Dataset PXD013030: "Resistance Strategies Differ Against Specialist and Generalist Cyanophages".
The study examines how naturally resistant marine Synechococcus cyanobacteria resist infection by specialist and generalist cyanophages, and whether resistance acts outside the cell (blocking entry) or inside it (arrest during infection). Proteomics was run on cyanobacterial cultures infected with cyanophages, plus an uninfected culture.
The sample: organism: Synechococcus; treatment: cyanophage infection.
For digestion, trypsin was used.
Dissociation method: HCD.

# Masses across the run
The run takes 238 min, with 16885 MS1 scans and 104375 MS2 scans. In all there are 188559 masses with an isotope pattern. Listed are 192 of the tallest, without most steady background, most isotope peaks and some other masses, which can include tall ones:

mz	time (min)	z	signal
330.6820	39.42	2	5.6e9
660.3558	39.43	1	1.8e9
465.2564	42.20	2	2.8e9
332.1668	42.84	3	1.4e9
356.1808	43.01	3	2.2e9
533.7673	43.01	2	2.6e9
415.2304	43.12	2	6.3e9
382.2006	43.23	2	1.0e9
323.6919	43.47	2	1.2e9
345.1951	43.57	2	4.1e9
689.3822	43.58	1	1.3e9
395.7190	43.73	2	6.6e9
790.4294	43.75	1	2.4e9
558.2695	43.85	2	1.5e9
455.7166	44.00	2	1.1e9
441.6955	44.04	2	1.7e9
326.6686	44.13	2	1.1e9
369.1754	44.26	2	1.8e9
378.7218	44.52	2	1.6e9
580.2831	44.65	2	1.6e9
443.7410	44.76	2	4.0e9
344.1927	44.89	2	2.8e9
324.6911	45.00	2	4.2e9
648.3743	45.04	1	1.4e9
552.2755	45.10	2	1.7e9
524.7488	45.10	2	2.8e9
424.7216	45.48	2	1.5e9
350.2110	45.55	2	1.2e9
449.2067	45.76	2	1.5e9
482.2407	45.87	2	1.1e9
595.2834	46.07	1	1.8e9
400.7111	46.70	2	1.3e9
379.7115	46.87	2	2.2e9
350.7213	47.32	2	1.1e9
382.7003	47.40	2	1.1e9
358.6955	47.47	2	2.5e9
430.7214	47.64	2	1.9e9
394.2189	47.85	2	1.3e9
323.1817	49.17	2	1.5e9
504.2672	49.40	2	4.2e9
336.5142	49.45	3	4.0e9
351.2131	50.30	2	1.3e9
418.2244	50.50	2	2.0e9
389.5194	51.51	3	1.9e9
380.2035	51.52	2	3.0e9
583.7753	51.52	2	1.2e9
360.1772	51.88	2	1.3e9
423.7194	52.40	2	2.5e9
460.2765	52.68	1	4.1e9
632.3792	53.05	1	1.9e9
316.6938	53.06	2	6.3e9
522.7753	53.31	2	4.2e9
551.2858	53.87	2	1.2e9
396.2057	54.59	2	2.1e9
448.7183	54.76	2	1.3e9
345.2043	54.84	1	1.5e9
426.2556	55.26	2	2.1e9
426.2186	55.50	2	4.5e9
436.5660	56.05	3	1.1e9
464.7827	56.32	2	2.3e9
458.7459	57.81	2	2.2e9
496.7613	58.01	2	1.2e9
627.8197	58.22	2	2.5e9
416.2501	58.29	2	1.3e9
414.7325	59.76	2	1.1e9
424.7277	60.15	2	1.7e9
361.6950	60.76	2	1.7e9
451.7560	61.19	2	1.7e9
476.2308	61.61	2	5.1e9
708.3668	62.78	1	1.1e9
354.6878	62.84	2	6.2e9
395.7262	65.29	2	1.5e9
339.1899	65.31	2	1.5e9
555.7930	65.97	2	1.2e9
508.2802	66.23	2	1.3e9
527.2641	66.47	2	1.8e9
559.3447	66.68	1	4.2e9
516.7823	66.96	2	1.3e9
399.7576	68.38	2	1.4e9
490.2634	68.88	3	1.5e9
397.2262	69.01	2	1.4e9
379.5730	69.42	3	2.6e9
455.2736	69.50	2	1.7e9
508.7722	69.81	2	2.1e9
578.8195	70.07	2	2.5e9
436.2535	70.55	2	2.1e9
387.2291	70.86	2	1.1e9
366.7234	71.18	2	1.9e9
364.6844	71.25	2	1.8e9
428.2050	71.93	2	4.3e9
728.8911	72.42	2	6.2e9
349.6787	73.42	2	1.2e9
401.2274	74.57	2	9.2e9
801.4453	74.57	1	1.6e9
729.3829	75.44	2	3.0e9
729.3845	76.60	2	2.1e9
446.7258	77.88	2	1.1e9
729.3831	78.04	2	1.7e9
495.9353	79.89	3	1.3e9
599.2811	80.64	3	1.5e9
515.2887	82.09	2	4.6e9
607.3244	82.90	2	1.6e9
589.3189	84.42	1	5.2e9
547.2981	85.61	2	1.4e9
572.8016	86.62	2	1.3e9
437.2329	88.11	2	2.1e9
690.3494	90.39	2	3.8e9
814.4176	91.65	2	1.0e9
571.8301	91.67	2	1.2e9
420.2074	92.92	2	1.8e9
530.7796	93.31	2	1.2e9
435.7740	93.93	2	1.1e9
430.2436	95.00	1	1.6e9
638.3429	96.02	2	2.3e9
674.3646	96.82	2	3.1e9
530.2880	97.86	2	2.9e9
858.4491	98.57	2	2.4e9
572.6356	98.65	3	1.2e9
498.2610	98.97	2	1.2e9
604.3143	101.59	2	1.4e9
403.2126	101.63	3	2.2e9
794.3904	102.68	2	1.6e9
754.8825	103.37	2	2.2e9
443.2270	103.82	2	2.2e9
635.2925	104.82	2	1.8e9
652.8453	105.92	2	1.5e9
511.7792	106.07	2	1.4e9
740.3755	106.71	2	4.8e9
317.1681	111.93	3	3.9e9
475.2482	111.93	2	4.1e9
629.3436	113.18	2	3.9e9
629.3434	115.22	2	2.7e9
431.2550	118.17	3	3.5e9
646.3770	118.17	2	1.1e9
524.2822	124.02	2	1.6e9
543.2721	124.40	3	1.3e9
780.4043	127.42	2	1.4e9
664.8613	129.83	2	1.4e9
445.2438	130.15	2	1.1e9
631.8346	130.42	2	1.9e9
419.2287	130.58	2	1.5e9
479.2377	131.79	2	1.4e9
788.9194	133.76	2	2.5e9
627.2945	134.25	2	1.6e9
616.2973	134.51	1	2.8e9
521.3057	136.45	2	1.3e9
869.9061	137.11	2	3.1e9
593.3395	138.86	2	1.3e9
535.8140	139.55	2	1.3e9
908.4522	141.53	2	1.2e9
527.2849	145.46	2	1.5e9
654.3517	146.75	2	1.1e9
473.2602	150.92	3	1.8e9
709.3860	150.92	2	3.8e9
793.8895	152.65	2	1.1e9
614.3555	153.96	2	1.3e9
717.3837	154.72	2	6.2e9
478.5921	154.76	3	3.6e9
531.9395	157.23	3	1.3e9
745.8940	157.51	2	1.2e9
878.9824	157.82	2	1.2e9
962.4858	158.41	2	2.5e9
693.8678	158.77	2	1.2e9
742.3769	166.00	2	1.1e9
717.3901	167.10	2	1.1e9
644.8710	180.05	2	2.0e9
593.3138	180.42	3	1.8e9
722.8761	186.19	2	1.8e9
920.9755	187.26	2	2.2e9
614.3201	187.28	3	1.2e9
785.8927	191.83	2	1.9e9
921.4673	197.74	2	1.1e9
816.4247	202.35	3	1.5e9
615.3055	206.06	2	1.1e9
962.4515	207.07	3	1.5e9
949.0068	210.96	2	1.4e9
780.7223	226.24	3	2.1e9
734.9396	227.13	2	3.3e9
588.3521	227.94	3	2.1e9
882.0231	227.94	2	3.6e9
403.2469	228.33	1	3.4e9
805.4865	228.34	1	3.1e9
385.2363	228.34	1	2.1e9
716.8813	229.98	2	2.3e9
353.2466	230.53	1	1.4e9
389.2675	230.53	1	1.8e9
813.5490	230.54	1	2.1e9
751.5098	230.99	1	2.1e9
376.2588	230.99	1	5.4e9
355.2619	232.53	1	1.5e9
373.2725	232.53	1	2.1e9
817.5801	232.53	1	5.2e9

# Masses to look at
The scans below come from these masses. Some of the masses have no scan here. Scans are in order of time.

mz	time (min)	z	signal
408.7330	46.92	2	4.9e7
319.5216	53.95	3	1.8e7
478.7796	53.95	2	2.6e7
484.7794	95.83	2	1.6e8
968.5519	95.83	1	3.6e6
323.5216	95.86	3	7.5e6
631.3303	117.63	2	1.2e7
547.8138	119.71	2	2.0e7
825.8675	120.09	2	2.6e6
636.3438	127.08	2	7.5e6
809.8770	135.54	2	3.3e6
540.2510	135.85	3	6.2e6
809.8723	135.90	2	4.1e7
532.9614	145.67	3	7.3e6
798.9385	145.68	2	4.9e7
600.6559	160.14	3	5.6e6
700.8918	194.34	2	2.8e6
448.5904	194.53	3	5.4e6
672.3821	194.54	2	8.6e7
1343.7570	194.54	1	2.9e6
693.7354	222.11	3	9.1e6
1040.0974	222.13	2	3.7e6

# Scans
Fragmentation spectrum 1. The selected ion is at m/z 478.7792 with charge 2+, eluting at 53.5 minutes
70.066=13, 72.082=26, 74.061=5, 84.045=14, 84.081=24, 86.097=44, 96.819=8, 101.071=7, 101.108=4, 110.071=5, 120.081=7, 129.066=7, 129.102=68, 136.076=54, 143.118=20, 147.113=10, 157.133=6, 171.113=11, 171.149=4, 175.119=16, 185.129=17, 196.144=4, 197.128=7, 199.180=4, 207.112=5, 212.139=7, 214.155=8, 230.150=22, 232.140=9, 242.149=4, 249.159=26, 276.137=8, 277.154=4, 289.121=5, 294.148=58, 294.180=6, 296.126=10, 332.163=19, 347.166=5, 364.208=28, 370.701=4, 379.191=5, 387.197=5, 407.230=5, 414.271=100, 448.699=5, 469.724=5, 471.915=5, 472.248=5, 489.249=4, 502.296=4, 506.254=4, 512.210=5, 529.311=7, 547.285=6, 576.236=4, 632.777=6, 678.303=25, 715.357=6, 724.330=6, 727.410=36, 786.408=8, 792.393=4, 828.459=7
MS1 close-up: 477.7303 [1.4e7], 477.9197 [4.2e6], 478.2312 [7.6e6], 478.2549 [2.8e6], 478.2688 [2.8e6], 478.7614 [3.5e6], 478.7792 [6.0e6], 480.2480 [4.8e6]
Proposed peptide: KTPQDVLR
Estimated confidence: 95%
Annotated peaks: Imm-P 70.066, Imm-V 72.082, Imm-T 74.061, Imm-Q-NH3 84.045, Imm-K-NH3 84.081, Imm-L/I 86.097, Imm-Q 101.071, a(1) 101.108, y(1) 175.119, b(2)-H2O 212.139, b(2) 230.150, y(6)++ 364.208, y(4) 502.296, y(6) 727.410, y(7) 828.459

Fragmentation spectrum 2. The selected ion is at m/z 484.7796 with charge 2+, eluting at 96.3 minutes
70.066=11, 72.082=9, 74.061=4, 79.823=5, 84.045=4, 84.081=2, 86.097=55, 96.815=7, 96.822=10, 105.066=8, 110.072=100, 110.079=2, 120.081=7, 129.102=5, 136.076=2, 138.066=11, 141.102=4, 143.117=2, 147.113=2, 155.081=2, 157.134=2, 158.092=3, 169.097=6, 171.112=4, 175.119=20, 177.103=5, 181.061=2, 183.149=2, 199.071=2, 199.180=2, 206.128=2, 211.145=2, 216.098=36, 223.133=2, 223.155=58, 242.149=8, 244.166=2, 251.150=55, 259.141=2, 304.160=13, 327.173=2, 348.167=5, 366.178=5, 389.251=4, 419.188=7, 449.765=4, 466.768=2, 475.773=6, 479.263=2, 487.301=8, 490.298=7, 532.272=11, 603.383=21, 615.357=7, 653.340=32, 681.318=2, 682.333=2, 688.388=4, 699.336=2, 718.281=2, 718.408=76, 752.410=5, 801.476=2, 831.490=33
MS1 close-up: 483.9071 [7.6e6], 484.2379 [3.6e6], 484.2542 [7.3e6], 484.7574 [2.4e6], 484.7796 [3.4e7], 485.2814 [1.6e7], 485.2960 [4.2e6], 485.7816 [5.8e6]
Proposed peptide: HLDLTLTR
Estimated confidence: 99%
Annotated peaks: Imm-T 74.061, Imm-L/I 86.097, Imm-H 110.072, y(1)-NH3 158.092, y(1) 175.119, a(2) 223.155, b(2) 251.150, y(2)-NH3 259.141, b(3)-H2O 348.167, b(3) 366.178, y(3) 389.251, parent-H2O++ 475.773, b(4) 479.263, y(4) 490.298, y(5) 603.383, y(6) 718.408, y(7) 831.490

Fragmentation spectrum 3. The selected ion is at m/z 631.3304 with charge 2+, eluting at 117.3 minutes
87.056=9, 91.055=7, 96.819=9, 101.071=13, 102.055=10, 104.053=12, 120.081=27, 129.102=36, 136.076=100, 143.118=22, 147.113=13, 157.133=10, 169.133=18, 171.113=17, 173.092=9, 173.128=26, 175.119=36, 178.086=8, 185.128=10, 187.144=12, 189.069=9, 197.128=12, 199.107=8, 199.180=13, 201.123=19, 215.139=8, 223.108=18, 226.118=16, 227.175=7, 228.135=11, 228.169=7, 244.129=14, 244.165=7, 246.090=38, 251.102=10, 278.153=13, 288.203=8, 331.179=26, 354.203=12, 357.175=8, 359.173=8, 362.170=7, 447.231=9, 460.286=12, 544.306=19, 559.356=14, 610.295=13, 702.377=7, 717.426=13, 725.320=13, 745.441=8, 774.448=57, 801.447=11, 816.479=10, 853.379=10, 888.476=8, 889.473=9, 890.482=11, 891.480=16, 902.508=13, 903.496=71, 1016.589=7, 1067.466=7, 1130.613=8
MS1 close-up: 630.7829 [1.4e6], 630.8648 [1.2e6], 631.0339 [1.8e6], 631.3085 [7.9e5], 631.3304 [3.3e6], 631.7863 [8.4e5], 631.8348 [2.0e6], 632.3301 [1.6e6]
Proposed peptide: MGGLEGSAVTAIR
Estimated confidence: 99%
Annotated peaks: Imm-E 102.055, Imm-M 104.053, y(1) 175.119, b(2) 189.069, GGL internal 228.135, b(3) 246.090, y(2) 288.203, a(4) 331.179, GGLE internal 357.175, b(4) 359.173, y(4) 460.286, y(5) 559.356, y(7) 717.426, y(8) 774.448, y(9) 903.496, y(12) 1130.613

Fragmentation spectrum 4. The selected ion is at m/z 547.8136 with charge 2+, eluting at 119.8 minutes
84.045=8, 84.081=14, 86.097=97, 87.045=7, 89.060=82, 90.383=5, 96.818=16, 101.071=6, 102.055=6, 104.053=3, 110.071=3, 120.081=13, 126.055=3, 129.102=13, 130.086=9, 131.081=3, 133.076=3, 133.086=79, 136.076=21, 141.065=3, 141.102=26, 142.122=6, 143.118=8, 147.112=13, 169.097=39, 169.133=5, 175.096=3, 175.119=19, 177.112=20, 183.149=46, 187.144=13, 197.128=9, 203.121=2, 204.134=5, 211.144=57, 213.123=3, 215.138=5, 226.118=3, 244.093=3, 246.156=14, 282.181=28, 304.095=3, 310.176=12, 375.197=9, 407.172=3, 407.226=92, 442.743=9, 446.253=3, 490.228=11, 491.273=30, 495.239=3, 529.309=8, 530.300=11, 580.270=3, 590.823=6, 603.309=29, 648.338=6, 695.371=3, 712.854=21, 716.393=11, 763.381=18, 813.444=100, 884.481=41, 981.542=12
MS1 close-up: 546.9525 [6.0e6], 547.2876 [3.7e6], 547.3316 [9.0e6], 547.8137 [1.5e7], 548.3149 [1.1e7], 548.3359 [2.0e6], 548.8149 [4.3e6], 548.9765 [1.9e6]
Proposed peptide: LPAPILDEAR
Estimated confidence: 99%
Annotated peaks: Imm-E-H2O 84.045, Imm-L/I 86.097, Imm-E 102.055, PA-CO internal 141.102, PA internal 169.097, y(1) 175.119, a(2) 183.149, b(2) 211.144, y(2) 246.156, b(3) 282.181, y(3) 375.197, y(7)++ 407.226, y(8)++ 442.743, y(4) 490.228, y(9)++ 491.273, y(5) 603.309, y(6) 716.393, y(7) 813.444, y(8) 884.481, y(9) 981.542

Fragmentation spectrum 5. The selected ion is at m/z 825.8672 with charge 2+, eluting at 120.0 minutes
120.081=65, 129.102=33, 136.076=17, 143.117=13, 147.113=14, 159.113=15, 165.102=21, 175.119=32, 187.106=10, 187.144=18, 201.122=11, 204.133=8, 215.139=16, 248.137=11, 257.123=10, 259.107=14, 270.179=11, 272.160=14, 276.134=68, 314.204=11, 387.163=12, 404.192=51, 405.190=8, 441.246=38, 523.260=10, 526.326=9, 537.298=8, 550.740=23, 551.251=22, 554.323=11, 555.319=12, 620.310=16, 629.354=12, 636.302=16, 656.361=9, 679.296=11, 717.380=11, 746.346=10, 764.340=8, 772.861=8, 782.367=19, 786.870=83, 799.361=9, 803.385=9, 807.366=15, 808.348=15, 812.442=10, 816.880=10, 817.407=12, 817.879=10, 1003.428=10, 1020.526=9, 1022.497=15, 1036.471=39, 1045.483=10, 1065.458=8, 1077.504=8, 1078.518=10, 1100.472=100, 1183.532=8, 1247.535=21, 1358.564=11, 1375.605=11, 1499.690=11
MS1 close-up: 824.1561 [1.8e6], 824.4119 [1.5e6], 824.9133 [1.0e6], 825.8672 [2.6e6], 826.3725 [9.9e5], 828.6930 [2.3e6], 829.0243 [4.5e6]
Proposed peptide: FQQFPGM(diox)YPTM(ox)AGK
Estimated confidence: 85%
Annotated peaks: Imm-F 120.081, y(1)-H2O 129.102, Imm-Y 136.076, y(1) 147.113, y(2)-NH3 187.106, y(2) 204.133, a(2) 248.137, QQ internal 257.123, b(2)-NH3 259.107, b(2) 276.134, b(3)-NH3 387.163, b(3) 404.192, y(5) 523.260, y(10)++ 550.740, b(4) 551.251, y(6) 620.310, y(12)-H2O++ 679.296, y(9) 1003.428, y(10)-CH4SO 1036.471, y(10) 1100.472, y(11) 1247.535, b(11)-H2O 1358.564, y(12) 1375.605

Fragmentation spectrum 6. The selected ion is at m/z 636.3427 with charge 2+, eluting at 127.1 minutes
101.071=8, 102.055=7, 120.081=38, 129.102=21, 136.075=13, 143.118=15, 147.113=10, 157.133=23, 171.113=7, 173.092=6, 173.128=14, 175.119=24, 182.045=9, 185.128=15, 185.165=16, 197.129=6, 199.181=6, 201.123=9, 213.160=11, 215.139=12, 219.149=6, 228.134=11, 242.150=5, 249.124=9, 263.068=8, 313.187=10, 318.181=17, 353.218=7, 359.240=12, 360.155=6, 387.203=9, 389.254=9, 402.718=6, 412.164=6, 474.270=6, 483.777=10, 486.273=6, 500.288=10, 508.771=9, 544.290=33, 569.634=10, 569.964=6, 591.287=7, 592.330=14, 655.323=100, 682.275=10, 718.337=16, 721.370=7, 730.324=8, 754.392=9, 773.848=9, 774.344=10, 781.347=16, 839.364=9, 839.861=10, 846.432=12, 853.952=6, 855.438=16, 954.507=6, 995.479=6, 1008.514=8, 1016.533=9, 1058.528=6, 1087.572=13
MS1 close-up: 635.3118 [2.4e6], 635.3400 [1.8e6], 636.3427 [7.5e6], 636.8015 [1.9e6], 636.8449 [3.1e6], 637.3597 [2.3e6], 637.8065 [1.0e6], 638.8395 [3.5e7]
Proposed peptide: IGFVTVPPGC(cam)PK
Estimated confidence: 99%
Annotated peaks: Imm-F 120.081, y(1)-H2O 129.102, a(2) 143.118, y(1) 147.113, b(2) 171.113, b(3) 318.181, PPGC(cam) internal 412.164, b(5)-H2O 500.288, y(6) 655.323, y(7) 754.392, y(8) 855.438, y(9) 954.507

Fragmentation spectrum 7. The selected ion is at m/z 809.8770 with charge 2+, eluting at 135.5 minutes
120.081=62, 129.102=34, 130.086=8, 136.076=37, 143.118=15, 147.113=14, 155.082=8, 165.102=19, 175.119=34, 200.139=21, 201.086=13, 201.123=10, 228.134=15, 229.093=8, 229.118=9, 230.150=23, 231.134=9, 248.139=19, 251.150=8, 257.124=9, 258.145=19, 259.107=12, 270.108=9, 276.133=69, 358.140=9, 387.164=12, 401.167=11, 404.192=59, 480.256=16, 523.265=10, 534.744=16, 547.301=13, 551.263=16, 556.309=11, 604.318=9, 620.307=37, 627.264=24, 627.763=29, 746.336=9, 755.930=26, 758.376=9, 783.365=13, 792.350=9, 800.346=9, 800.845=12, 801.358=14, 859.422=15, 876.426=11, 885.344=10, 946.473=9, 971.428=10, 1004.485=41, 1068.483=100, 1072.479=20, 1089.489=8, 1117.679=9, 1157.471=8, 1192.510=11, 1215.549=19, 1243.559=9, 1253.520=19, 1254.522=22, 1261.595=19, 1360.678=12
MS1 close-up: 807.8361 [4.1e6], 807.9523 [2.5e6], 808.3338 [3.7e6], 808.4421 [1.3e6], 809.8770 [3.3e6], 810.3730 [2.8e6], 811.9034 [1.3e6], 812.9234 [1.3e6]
Relative to scan 5, the neutral mass is about 31.98 Da lighter. The peaks in common include that scan's b(2), b(3), b(4), y(1) and y(6). Shifted by that mass, divided by the ion's charge: that scan's y(9) to 971.428, y(10) to 1068.483, y(10)++ to 534.744, y(11) to 1215.549.
Proposed peptide: FQQFPGMYPTM(ox)AGK
Estimated confidence: 99%
Annotated peaks: Imm-F 120.081, y(1)-H2O 129.102, y(1)-NH3 130.086, Imm-Y 136.076, y(1) 147.113, PG internal 155.082, a(2) 248.139, QQ internal 257.124, y(3)-NH3 258.145, b(2)-NH3 259.107, b(2) 276.133, b(3)-NH3 387.164, b(3) 404.192, a(4) 523.265, y(10)++ 534.744, b(4) 551.263, y(6)-CH4SO 556.309, y(6) 620.307, y(7) 783.365, parent-NH3++ 801.358, y(9) 971.428, y(10)-CH4SO 1004.485, y(10) 1068.483, y(11) 1215.549

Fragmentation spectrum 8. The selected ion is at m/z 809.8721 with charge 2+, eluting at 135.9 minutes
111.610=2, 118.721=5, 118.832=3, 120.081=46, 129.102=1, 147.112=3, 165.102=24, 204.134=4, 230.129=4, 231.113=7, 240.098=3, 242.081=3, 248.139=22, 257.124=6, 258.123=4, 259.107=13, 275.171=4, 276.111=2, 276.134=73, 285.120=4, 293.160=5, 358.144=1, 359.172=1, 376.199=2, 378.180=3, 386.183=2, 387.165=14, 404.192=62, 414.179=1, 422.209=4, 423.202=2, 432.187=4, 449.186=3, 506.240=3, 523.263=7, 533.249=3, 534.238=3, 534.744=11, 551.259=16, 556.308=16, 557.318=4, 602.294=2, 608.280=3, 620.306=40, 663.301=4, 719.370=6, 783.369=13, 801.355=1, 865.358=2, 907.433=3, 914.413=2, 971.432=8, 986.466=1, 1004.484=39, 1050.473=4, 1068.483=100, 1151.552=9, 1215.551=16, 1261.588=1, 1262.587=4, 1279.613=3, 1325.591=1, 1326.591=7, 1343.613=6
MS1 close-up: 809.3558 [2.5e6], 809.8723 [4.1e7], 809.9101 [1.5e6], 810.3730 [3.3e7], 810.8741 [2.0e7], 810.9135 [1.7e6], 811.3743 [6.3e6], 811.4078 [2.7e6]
Same precursor as scan 7 and at about the same time. Recurring here: scan 7's b(4), y(1), y(6), y(7), y(9), y(10), y(10)++ and y(11).
Proposed peptide: FQQFPGMYPTM(ox)AGK
Estimated confidence: 99%
Annotated peaks: Imm-F 120.081, y(1)-H2O 129.102, y(1) 147.112, y(2) 204.134, a(2) 248.139, QQ internal 257.124, b(2)-H2O 258.123, b(2)-NH3 259.107, y(3) 275.171, b(2) 276.134, a(3) 376.199, b(3)-H2O 386.183, b(3)-NH3 387.165, b(3) 404.192, y(4) 422.209, PGMY internal 449.186, a(4) 523.263, b(4)-H2O 533.249, b(4)-NH3 534.238, y(10)++ 534.744, b(4) 551.259, y(6)-CH4SO 556.308, y(6)-H2O 602.294, y(11)++ 608.280, y(6) 620.306, y(12)-H2O++ 663.301, y(7)-CH4SO 719.370, y(7) 783.369, parent-NH3++ 801.355, y(9)-CH4SO 907.433, y(8) 914.413, y(9) 971.432, y(10)-CH4SO 1004.484, y(10)-H2O 1050.473, y(10) 1068.483, y(11)-CH4SO 1151.552, y(11) 1215.551, y(12)-CH4SO 1279.613, y(12)-H2O 1325.591, y(12)-NH3 1326.591, y(12) 1343.613

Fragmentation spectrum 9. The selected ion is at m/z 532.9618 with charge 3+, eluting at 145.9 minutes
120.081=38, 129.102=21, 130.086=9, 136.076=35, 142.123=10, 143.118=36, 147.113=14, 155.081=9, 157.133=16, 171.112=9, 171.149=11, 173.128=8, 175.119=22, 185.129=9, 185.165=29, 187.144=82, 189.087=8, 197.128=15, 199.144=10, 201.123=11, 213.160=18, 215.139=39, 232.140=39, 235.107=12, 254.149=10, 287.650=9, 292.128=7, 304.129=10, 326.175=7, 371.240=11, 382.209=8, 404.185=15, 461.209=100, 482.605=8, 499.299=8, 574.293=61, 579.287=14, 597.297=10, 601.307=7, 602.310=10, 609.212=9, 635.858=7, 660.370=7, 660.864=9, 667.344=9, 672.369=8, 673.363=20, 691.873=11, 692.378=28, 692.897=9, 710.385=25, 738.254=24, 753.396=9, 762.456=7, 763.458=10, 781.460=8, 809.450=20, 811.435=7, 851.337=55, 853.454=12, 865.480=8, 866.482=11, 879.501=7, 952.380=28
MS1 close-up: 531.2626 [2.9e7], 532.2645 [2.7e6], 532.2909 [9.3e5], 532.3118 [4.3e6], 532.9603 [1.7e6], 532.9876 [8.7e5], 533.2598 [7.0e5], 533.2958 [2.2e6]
Proposed peptide: TLPGVQGGTLVLGGDGR
Estimated confidence: 99%
Annotated peaks: LG-CO internal 143.118, PG internal 155.081, LG internal 171.112, y(1) 175.119, LV-CO internal 185.165, a(2) 187.144, b(2)-H2O 197.128, LV internal 213.160, b(2) 215.139, y(2) 232.140, PGV internal 254.149, y(6)++ 287.650, PGVQ internal 382.209, y(4) 404.185, y(5) 461.209, y(6) 574.293, y(7) 673.363, y(15)++ 691.873, b(8)-H2O 692.378, b(8) 710.385, b(9) 811.435

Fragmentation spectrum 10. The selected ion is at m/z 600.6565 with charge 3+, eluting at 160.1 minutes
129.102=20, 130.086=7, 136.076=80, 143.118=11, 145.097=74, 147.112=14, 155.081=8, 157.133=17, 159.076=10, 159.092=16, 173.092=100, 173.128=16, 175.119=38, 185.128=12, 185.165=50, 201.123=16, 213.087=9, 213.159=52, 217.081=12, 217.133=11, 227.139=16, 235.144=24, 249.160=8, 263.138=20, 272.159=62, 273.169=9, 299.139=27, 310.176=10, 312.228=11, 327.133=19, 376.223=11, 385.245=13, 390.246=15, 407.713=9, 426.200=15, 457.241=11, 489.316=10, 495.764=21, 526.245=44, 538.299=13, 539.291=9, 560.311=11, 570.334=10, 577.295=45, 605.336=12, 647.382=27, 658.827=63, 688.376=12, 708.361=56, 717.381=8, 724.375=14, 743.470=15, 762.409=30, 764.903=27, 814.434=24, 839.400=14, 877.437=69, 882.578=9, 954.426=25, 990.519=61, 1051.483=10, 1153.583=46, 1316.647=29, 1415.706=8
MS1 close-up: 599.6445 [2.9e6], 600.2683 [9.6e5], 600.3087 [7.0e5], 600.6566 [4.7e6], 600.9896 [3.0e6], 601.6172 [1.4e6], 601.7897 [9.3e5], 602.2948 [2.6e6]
Proposed peptide: TAVIVYYLDDSAVSKR
Estimated confidence: 99%
Annotated peaks: Imm-Y 136.076, a(2) 145.097, b(2)-H2O 155.081, SA internal 159.076, b(2) 173.092, y(1) 175.119, VI-CO internal 185.165, VI internal 213.159, VY-CO internal 235.144, VY internal 263.138, b(3) 272.159, YY-CO internal 299.139, VIV internal 312.228, YY internal 327.133, IVY internal 376.223, b(4) 385.245, y(3) 390.246, VYY internal 426.200, y(4) 489.316, y(9)++ 495.764, y(10)++ 577.295, y(11)++ 658.827, y(12)++ 708.361, y(7) 762.409, y(13)++ 764.903, y(14)++ 814.434, y(8) 877.437, y(9) 990.519, b(10) 1153.583, y(11) 1316.647, y(12) 1415.706

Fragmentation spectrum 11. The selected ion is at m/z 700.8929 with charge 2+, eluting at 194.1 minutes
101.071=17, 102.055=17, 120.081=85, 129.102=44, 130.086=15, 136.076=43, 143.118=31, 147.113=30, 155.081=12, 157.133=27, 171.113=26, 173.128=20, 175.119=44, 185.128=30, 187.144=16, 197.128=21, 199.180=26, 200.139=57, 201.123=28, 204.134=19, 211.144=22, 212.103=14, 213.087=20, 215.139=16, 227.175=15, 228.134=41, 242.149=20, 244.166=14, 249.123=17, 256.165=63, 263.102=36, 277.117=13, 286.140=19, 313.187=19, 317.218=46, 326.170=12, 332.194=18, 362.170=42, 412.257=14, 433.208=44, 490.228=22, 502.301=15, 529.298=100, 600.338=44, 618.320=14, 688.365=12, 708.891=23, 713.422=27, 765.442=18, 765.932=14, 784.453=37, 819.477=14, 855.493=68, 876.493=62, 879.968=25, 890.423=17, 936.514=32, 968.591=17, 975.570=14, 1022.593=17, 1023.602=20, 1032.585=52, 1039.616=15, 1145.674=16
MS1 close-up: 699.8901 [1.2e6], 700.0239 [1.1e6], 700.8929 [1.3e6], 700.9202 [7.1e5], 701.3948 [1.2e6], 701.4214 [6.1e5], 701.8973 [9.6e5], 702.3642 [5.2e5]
Proposed peptide: FDVAIAALAPD(cam)LK
Estimated confidence: 25%
Other possibilities: FDVAIAALAPDLK(cam), probability 5%
Localization is not certain.
Annotated peaks, taking the likeliest candidate: Imm-F 120.081, y(1)-H2O 129.102, y(1)-NH3 130.086, y(1) 147.113, AIA internal 256.165, b(2) 263.102, DVA internal 286.140, b(3) 362.170, b(4) 433.208, y(4) 529.298, y(5) 600.338, b(7) 688.365, y(6) 713.422, y(7) 784.453, y(8) 855.493, y(10)-NH3 1022.593, y(10)-NH3 isotope 1023.602, y(10) 1039.616

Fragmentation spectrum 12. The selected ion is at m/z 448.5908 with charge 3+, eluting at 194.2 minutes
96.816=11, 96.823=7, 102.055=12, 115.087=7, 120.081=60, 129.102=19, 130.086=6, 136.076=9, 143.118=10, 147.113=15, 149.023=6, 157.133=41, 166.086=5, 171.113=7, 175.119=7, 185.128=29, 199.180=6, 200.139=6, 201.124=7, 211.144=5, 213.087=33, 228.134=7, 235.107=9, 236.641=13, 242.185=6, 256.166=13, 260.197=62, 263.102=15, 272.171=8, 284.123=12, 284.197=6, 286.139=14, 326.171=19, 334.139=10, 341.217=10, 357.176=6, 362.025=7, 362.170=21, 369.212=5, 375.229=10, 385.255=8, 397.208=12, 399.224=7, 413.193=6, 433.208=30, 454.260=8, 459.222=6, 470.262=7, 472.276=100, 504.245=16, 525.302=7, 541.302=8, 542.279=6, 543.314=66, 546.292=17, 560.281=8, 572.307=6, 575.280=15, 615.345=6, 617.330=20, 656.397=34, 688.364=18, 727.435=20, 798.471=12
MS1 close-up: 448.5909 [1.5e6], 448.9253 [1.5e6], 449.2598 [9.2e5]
Proposed peptide: FDVAIAALAPDLK
Estimated confidence: 99%
Annotated peaks: Imm-F 120.081, y(1)-H2O 129.102, y(1)-NH3 130.086, VA-CO internal 143.118, y(1) 147.113, AI-CO internal 157.133, VA internal 171.113, AI internal 185.128, PD internal 213.087, a(2) 235.107, y(4)++ 236.641, y(2)-H2O 242.185, AIA internal 256.166, y(2) 260.197, b(2) 263.102, APD internal 284.123, VAI internal 284.197, DVA internal 286.139, PDL internal 326.171, b(3) 362.170, LAPD internal 397.208, DVAI internal 399.224, b(4) 433.208, y(4) 472.276, y(5)-H2O 525.302, y(5) 543.314, b(5) 546.292, b(6) 617.330, y(6) 656.397, b(7) 688.364, y(7) 727.435, y(8) 798.471

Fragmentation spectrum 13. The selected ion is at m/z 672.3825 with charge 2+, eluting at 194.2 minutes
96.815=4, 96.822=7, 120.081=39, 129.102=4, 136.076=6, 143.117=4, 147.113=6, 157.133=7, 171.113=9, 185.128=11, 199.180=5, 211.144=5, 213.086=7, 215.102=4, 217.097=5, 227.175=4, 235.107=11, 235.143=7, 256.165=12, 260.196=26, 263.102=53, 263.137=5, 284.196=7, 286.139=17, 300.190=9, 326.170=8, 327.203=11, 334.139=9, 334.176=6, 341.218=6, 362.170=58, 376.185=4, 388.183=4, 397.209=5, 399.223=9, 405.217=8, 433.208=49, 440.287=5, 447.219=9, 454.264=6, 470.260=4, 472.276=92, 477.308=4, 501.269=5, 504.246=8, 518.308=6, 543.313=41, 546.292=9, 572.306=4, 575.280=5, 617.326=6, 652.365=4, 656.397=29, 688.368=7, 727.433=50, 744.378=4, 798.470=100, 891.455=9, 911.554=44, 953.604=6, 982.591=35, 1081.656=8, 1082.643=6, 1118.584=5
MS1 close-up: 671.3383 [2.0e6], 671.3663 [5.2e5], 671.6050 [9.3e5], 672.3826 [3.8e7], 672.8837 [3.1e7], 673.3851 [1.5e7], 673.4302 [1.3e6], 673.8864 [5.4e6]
Same neutral mass as scan 12, in a different charge state and at about the same time. Shared peaks include scan 12's b(7), y(1), y(2), y(4), y(5), y(6), y(7) and y(8).
Proposed peptide: FDVAIAALAPDLK
Estimated confidence: 99%
Annotated peaks: Imm-F 120.081, y(1)-H2O 129.102, VA-CO internal 143.117, y(1) 147.113, AI-CO internal 157.133, VA internal 171.113, AI internal 185.128, PD internal 213.086, DV internal 215.102, a(2) 235.107, AIA internal 256.165, y(2) 260.196, b(2) 263.102, VAI internal 284.196, DVA internal 286.139, PDL internal 326.170, AIAA internal 327.203, a(3) 334.176, b(3) 362.170, LAPD internal 397.209, DVAI internal 399.223, b(4) 433.208, y(4)-H2O 454.264, y(4) 472.276, y(5) 543.313, b(5) 546.292, b(6) 617.326, y(6) 656.397, b(7) 688.368, y(7) 727.433, y(8) 798.470, y(9) 911.554, y(10) 982.591, y(11) 1081.656

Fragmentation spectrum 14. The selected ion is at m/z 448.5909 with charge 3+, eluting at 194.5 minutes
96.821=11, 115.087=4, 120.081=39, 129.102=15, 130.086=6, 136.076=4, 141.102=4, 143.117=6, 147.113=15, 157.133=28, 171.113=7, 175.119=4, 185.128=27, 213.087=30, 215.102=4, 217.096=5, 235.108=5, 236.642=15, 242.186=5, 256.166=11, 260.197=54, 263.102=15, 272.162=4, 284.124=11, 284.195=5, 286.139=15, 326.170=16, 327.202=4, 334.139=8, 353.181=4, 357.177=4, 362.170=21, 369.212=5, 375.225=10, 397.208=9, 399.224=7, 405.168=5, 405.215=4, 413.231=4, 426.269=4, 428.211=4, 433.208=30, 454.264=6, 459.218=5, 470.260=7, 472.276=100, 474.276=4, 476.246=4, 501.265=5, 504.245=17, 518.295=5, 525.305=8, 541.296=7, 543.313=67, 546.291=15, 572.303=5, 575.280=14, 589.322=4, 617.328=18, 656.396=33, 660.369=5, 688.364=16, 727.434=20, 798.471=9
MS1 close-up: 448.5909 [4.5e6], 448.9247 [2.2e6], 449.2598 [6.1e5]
Same precursor as scan 12 and at about the same time. Recurring here: scan 12's y(1), y(2), y(4), y(4)++, y(5), y(6), y(7) and y(8).
Proposed peptide: FDVAIAALAPDLK
Estimated confidence: 99%
Annotated peaks: Imm-F 120.081, y(1)-H2O 129.102, y(1)-NH3 130.086, VA-CO internal 143.117, y(1) 147.113, AI-CO internal 157.133, VA internal 171.113, AI internal 185.128, PD internal 213.087, DV internal 215.102, a(2) 235.108, y(4)++ 236.642, y(2)-H2O 242.186, AIA internal 256.166, y(2) 260.197, b(2) 263.102, y(5)++ 272.162, APD internal 284.124, VAI internal 284.195, DVA internal 286.139, PDL internal 326.170, AIAA internal 327.202, b(3) 362.170, y(3) 375.225, LAPD internal 397.208, DVAI internal 399.224, a(4) 405.215, b(4) 433.208, y(4)-H2O 454.264, y(4) 472.276, a(5) 518.295, y(5)-H2O 525.305, y(5) 543.313, b(5) 546.291, b(6) 617.328, y(6) 656.396, a(7) 660.369, b(7) 688.364, y(7) 727.434, y(8) 798.471

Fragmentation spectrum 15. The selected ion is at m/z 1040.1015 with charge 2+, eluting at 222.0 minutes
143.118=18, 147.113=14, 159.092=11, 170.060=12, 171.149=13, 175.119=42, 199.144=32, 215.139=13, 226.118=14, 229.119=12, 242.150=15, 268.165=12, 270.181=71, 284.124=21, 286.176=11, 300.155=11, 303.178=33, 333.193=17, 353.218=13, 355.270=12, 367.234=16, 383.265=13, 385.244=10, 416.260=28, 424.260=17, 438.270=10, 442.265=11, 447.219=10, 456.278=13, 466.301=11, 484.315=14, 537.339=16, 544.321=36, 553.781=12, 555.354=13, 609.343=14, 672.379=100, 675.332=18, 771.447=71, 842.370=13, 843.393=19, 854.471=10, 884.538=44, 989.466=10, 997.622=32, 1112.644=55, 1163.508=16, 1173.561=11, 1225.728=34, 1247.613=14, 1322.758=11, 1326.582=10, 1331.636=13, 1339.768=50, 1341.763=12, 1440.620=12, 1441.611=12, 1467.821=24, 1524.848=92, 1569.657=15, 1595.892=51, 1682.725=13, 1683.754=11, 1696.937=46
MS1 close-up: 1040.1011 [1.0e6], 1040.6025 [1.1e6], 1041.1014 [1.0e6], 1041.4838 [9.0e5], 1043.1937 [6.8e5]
Proposed peptide: VVALTAGQNLDLLVQQIQR
Estimated confidence: 99%
Annotated peaks: a(2) 171.149, y(1) 175.119, b(2) 199.144, LT internal 215.139, LD internal 229.119, QI internal 242.150, ALT-H2O internal 268.165, b(3) 270.181, ALT internal 286.176, y(2) 303.178, a(4) 355.270, b(4) 383.265, VALT internal 385.244, y(3) 416.260, b(5)-H2O 466.301, b(5) 484.315, b(6)-H2O 537.339, y(4) 544.321, b(6) 555.354, y(5) 672.379, y(6) 771.447, b(9) 854.471, y(7) 884.538, y(8) 997.622, y(9) 1112.644, y(10) 1225.728, y(11)-NH3 1322.758, y(11) 1339.768, y(12) 1467.821, y(13) 1524.848, y(14) 1595.892, y(15) 1696.937

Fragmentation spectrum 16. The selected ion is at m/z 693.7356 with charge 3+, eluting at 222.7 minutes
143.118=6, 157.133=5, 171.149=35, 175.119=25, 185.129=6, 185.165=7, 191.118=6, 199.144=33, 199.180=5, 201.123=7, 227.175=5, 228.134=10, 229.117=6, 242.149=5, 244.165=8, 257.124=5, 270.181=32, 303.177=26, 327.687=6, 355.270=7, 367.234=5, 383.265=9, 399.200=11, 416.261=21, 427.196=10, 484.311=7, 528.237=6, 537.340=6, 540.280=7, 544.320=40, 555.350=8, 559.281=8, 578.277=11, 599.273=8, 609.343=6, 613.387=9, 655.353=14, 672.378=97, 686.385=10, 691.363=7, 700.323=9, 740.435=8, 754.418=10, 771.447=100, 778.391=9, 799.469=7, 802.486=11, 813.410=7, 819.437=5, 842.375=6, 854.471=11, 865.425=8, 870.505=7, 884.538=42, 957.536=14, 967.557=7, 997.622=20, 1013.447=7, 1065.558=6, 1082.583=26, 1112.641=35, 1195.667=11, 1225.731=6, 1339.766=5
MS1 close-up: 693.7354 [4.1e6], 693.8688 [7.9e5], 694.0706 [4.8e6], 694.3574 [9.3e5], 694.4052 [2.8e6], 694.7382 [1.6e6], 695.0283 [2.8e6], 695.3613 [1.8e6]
The same neutral mass as scan 15, in a different charge state. Shared peaks include scan 15's y(4), y(5), y(6), y(7), y(8), y(9), y(10) and y(11).
Proposed peptide: VVALTAGQNLDLLVQQIQR
Estimated confidence: 99%
Annotated peaks: AL-CO internal 157.133, a(2) 171.149, y(1) 175.119, AL internal 185.129, b(2) 199.144, LL-CO internal 199.180, LD-CO internal 201.123, LL internal 227.175, NL internal 228.134, LD internal 229.117, QI internal 242.149, QQ internal 257.124, b(3) 270.181, y(2) 303.177, a(4) 355.270, b(4) 383.265, y(3) 416.261, b(5) 484.311, b(6)-H2O 537.340, y(4) 544.320, b(6) 555.350, y(5)-NH3 655.353, y(5) 672.378, b(8) 740.435, y(6)-NH3 754.418, y(6) 771.447, b(9) 854.471, y(7) 884.538, b(10) 967.557, y(8) 997.622, b(11)-NH3 1065.558, b(11) 1082.583, y(9) 1112.641, b(12) 1195.667, y(10) 1225.731, y(11) 1339.766

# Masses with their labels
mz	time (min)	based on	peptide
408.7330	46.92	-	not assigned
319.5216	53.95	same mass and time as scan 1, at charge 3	KTPQDVLR
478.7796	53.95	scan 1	KTPQDVLR
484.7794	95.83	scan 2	HLDLTLTR
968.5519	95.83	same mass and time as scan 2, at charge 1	HLDLTLTR
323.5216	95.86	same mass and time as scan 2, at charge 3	HLDLTLTR
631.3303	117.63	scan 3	MGGLEGSAVTAIR
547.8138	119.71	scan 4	LPAPILDEAR
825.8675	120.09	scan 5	FQQFPGM(diox)YPTM(ox)AGK
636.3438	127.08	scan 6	IGFVTVPPGC(cam)PK
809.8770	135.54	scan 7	FQQFPGMYPTM(ox)AGK
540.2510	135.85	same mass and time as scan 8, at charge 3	FQQFPGMYPTM(ox)AGK
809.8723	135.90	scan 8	FQQFPGMYPTM(ox)AGK
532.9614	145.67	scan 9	TLPGVQGGTLVLGGDGR
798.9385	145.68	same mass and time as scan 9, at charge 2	TLPGVQGGTLVLGGDGR
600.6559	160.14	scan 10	TAVIVYYLDDSAVSKR
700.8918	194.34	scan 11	FDVAIAALAPD(cam)LK (only a guess)
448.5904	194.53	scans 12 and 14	FDVAIAALAPDLK
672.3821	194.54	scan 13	FDVAIAALAPDLK
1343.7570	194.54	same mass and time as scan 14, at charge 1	FDVAIAALAPDLK
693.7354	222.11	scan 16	VVALTAGQNLDLLVQQIQR
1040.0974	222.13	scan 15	VVALTAGQNLDLLVQQIQR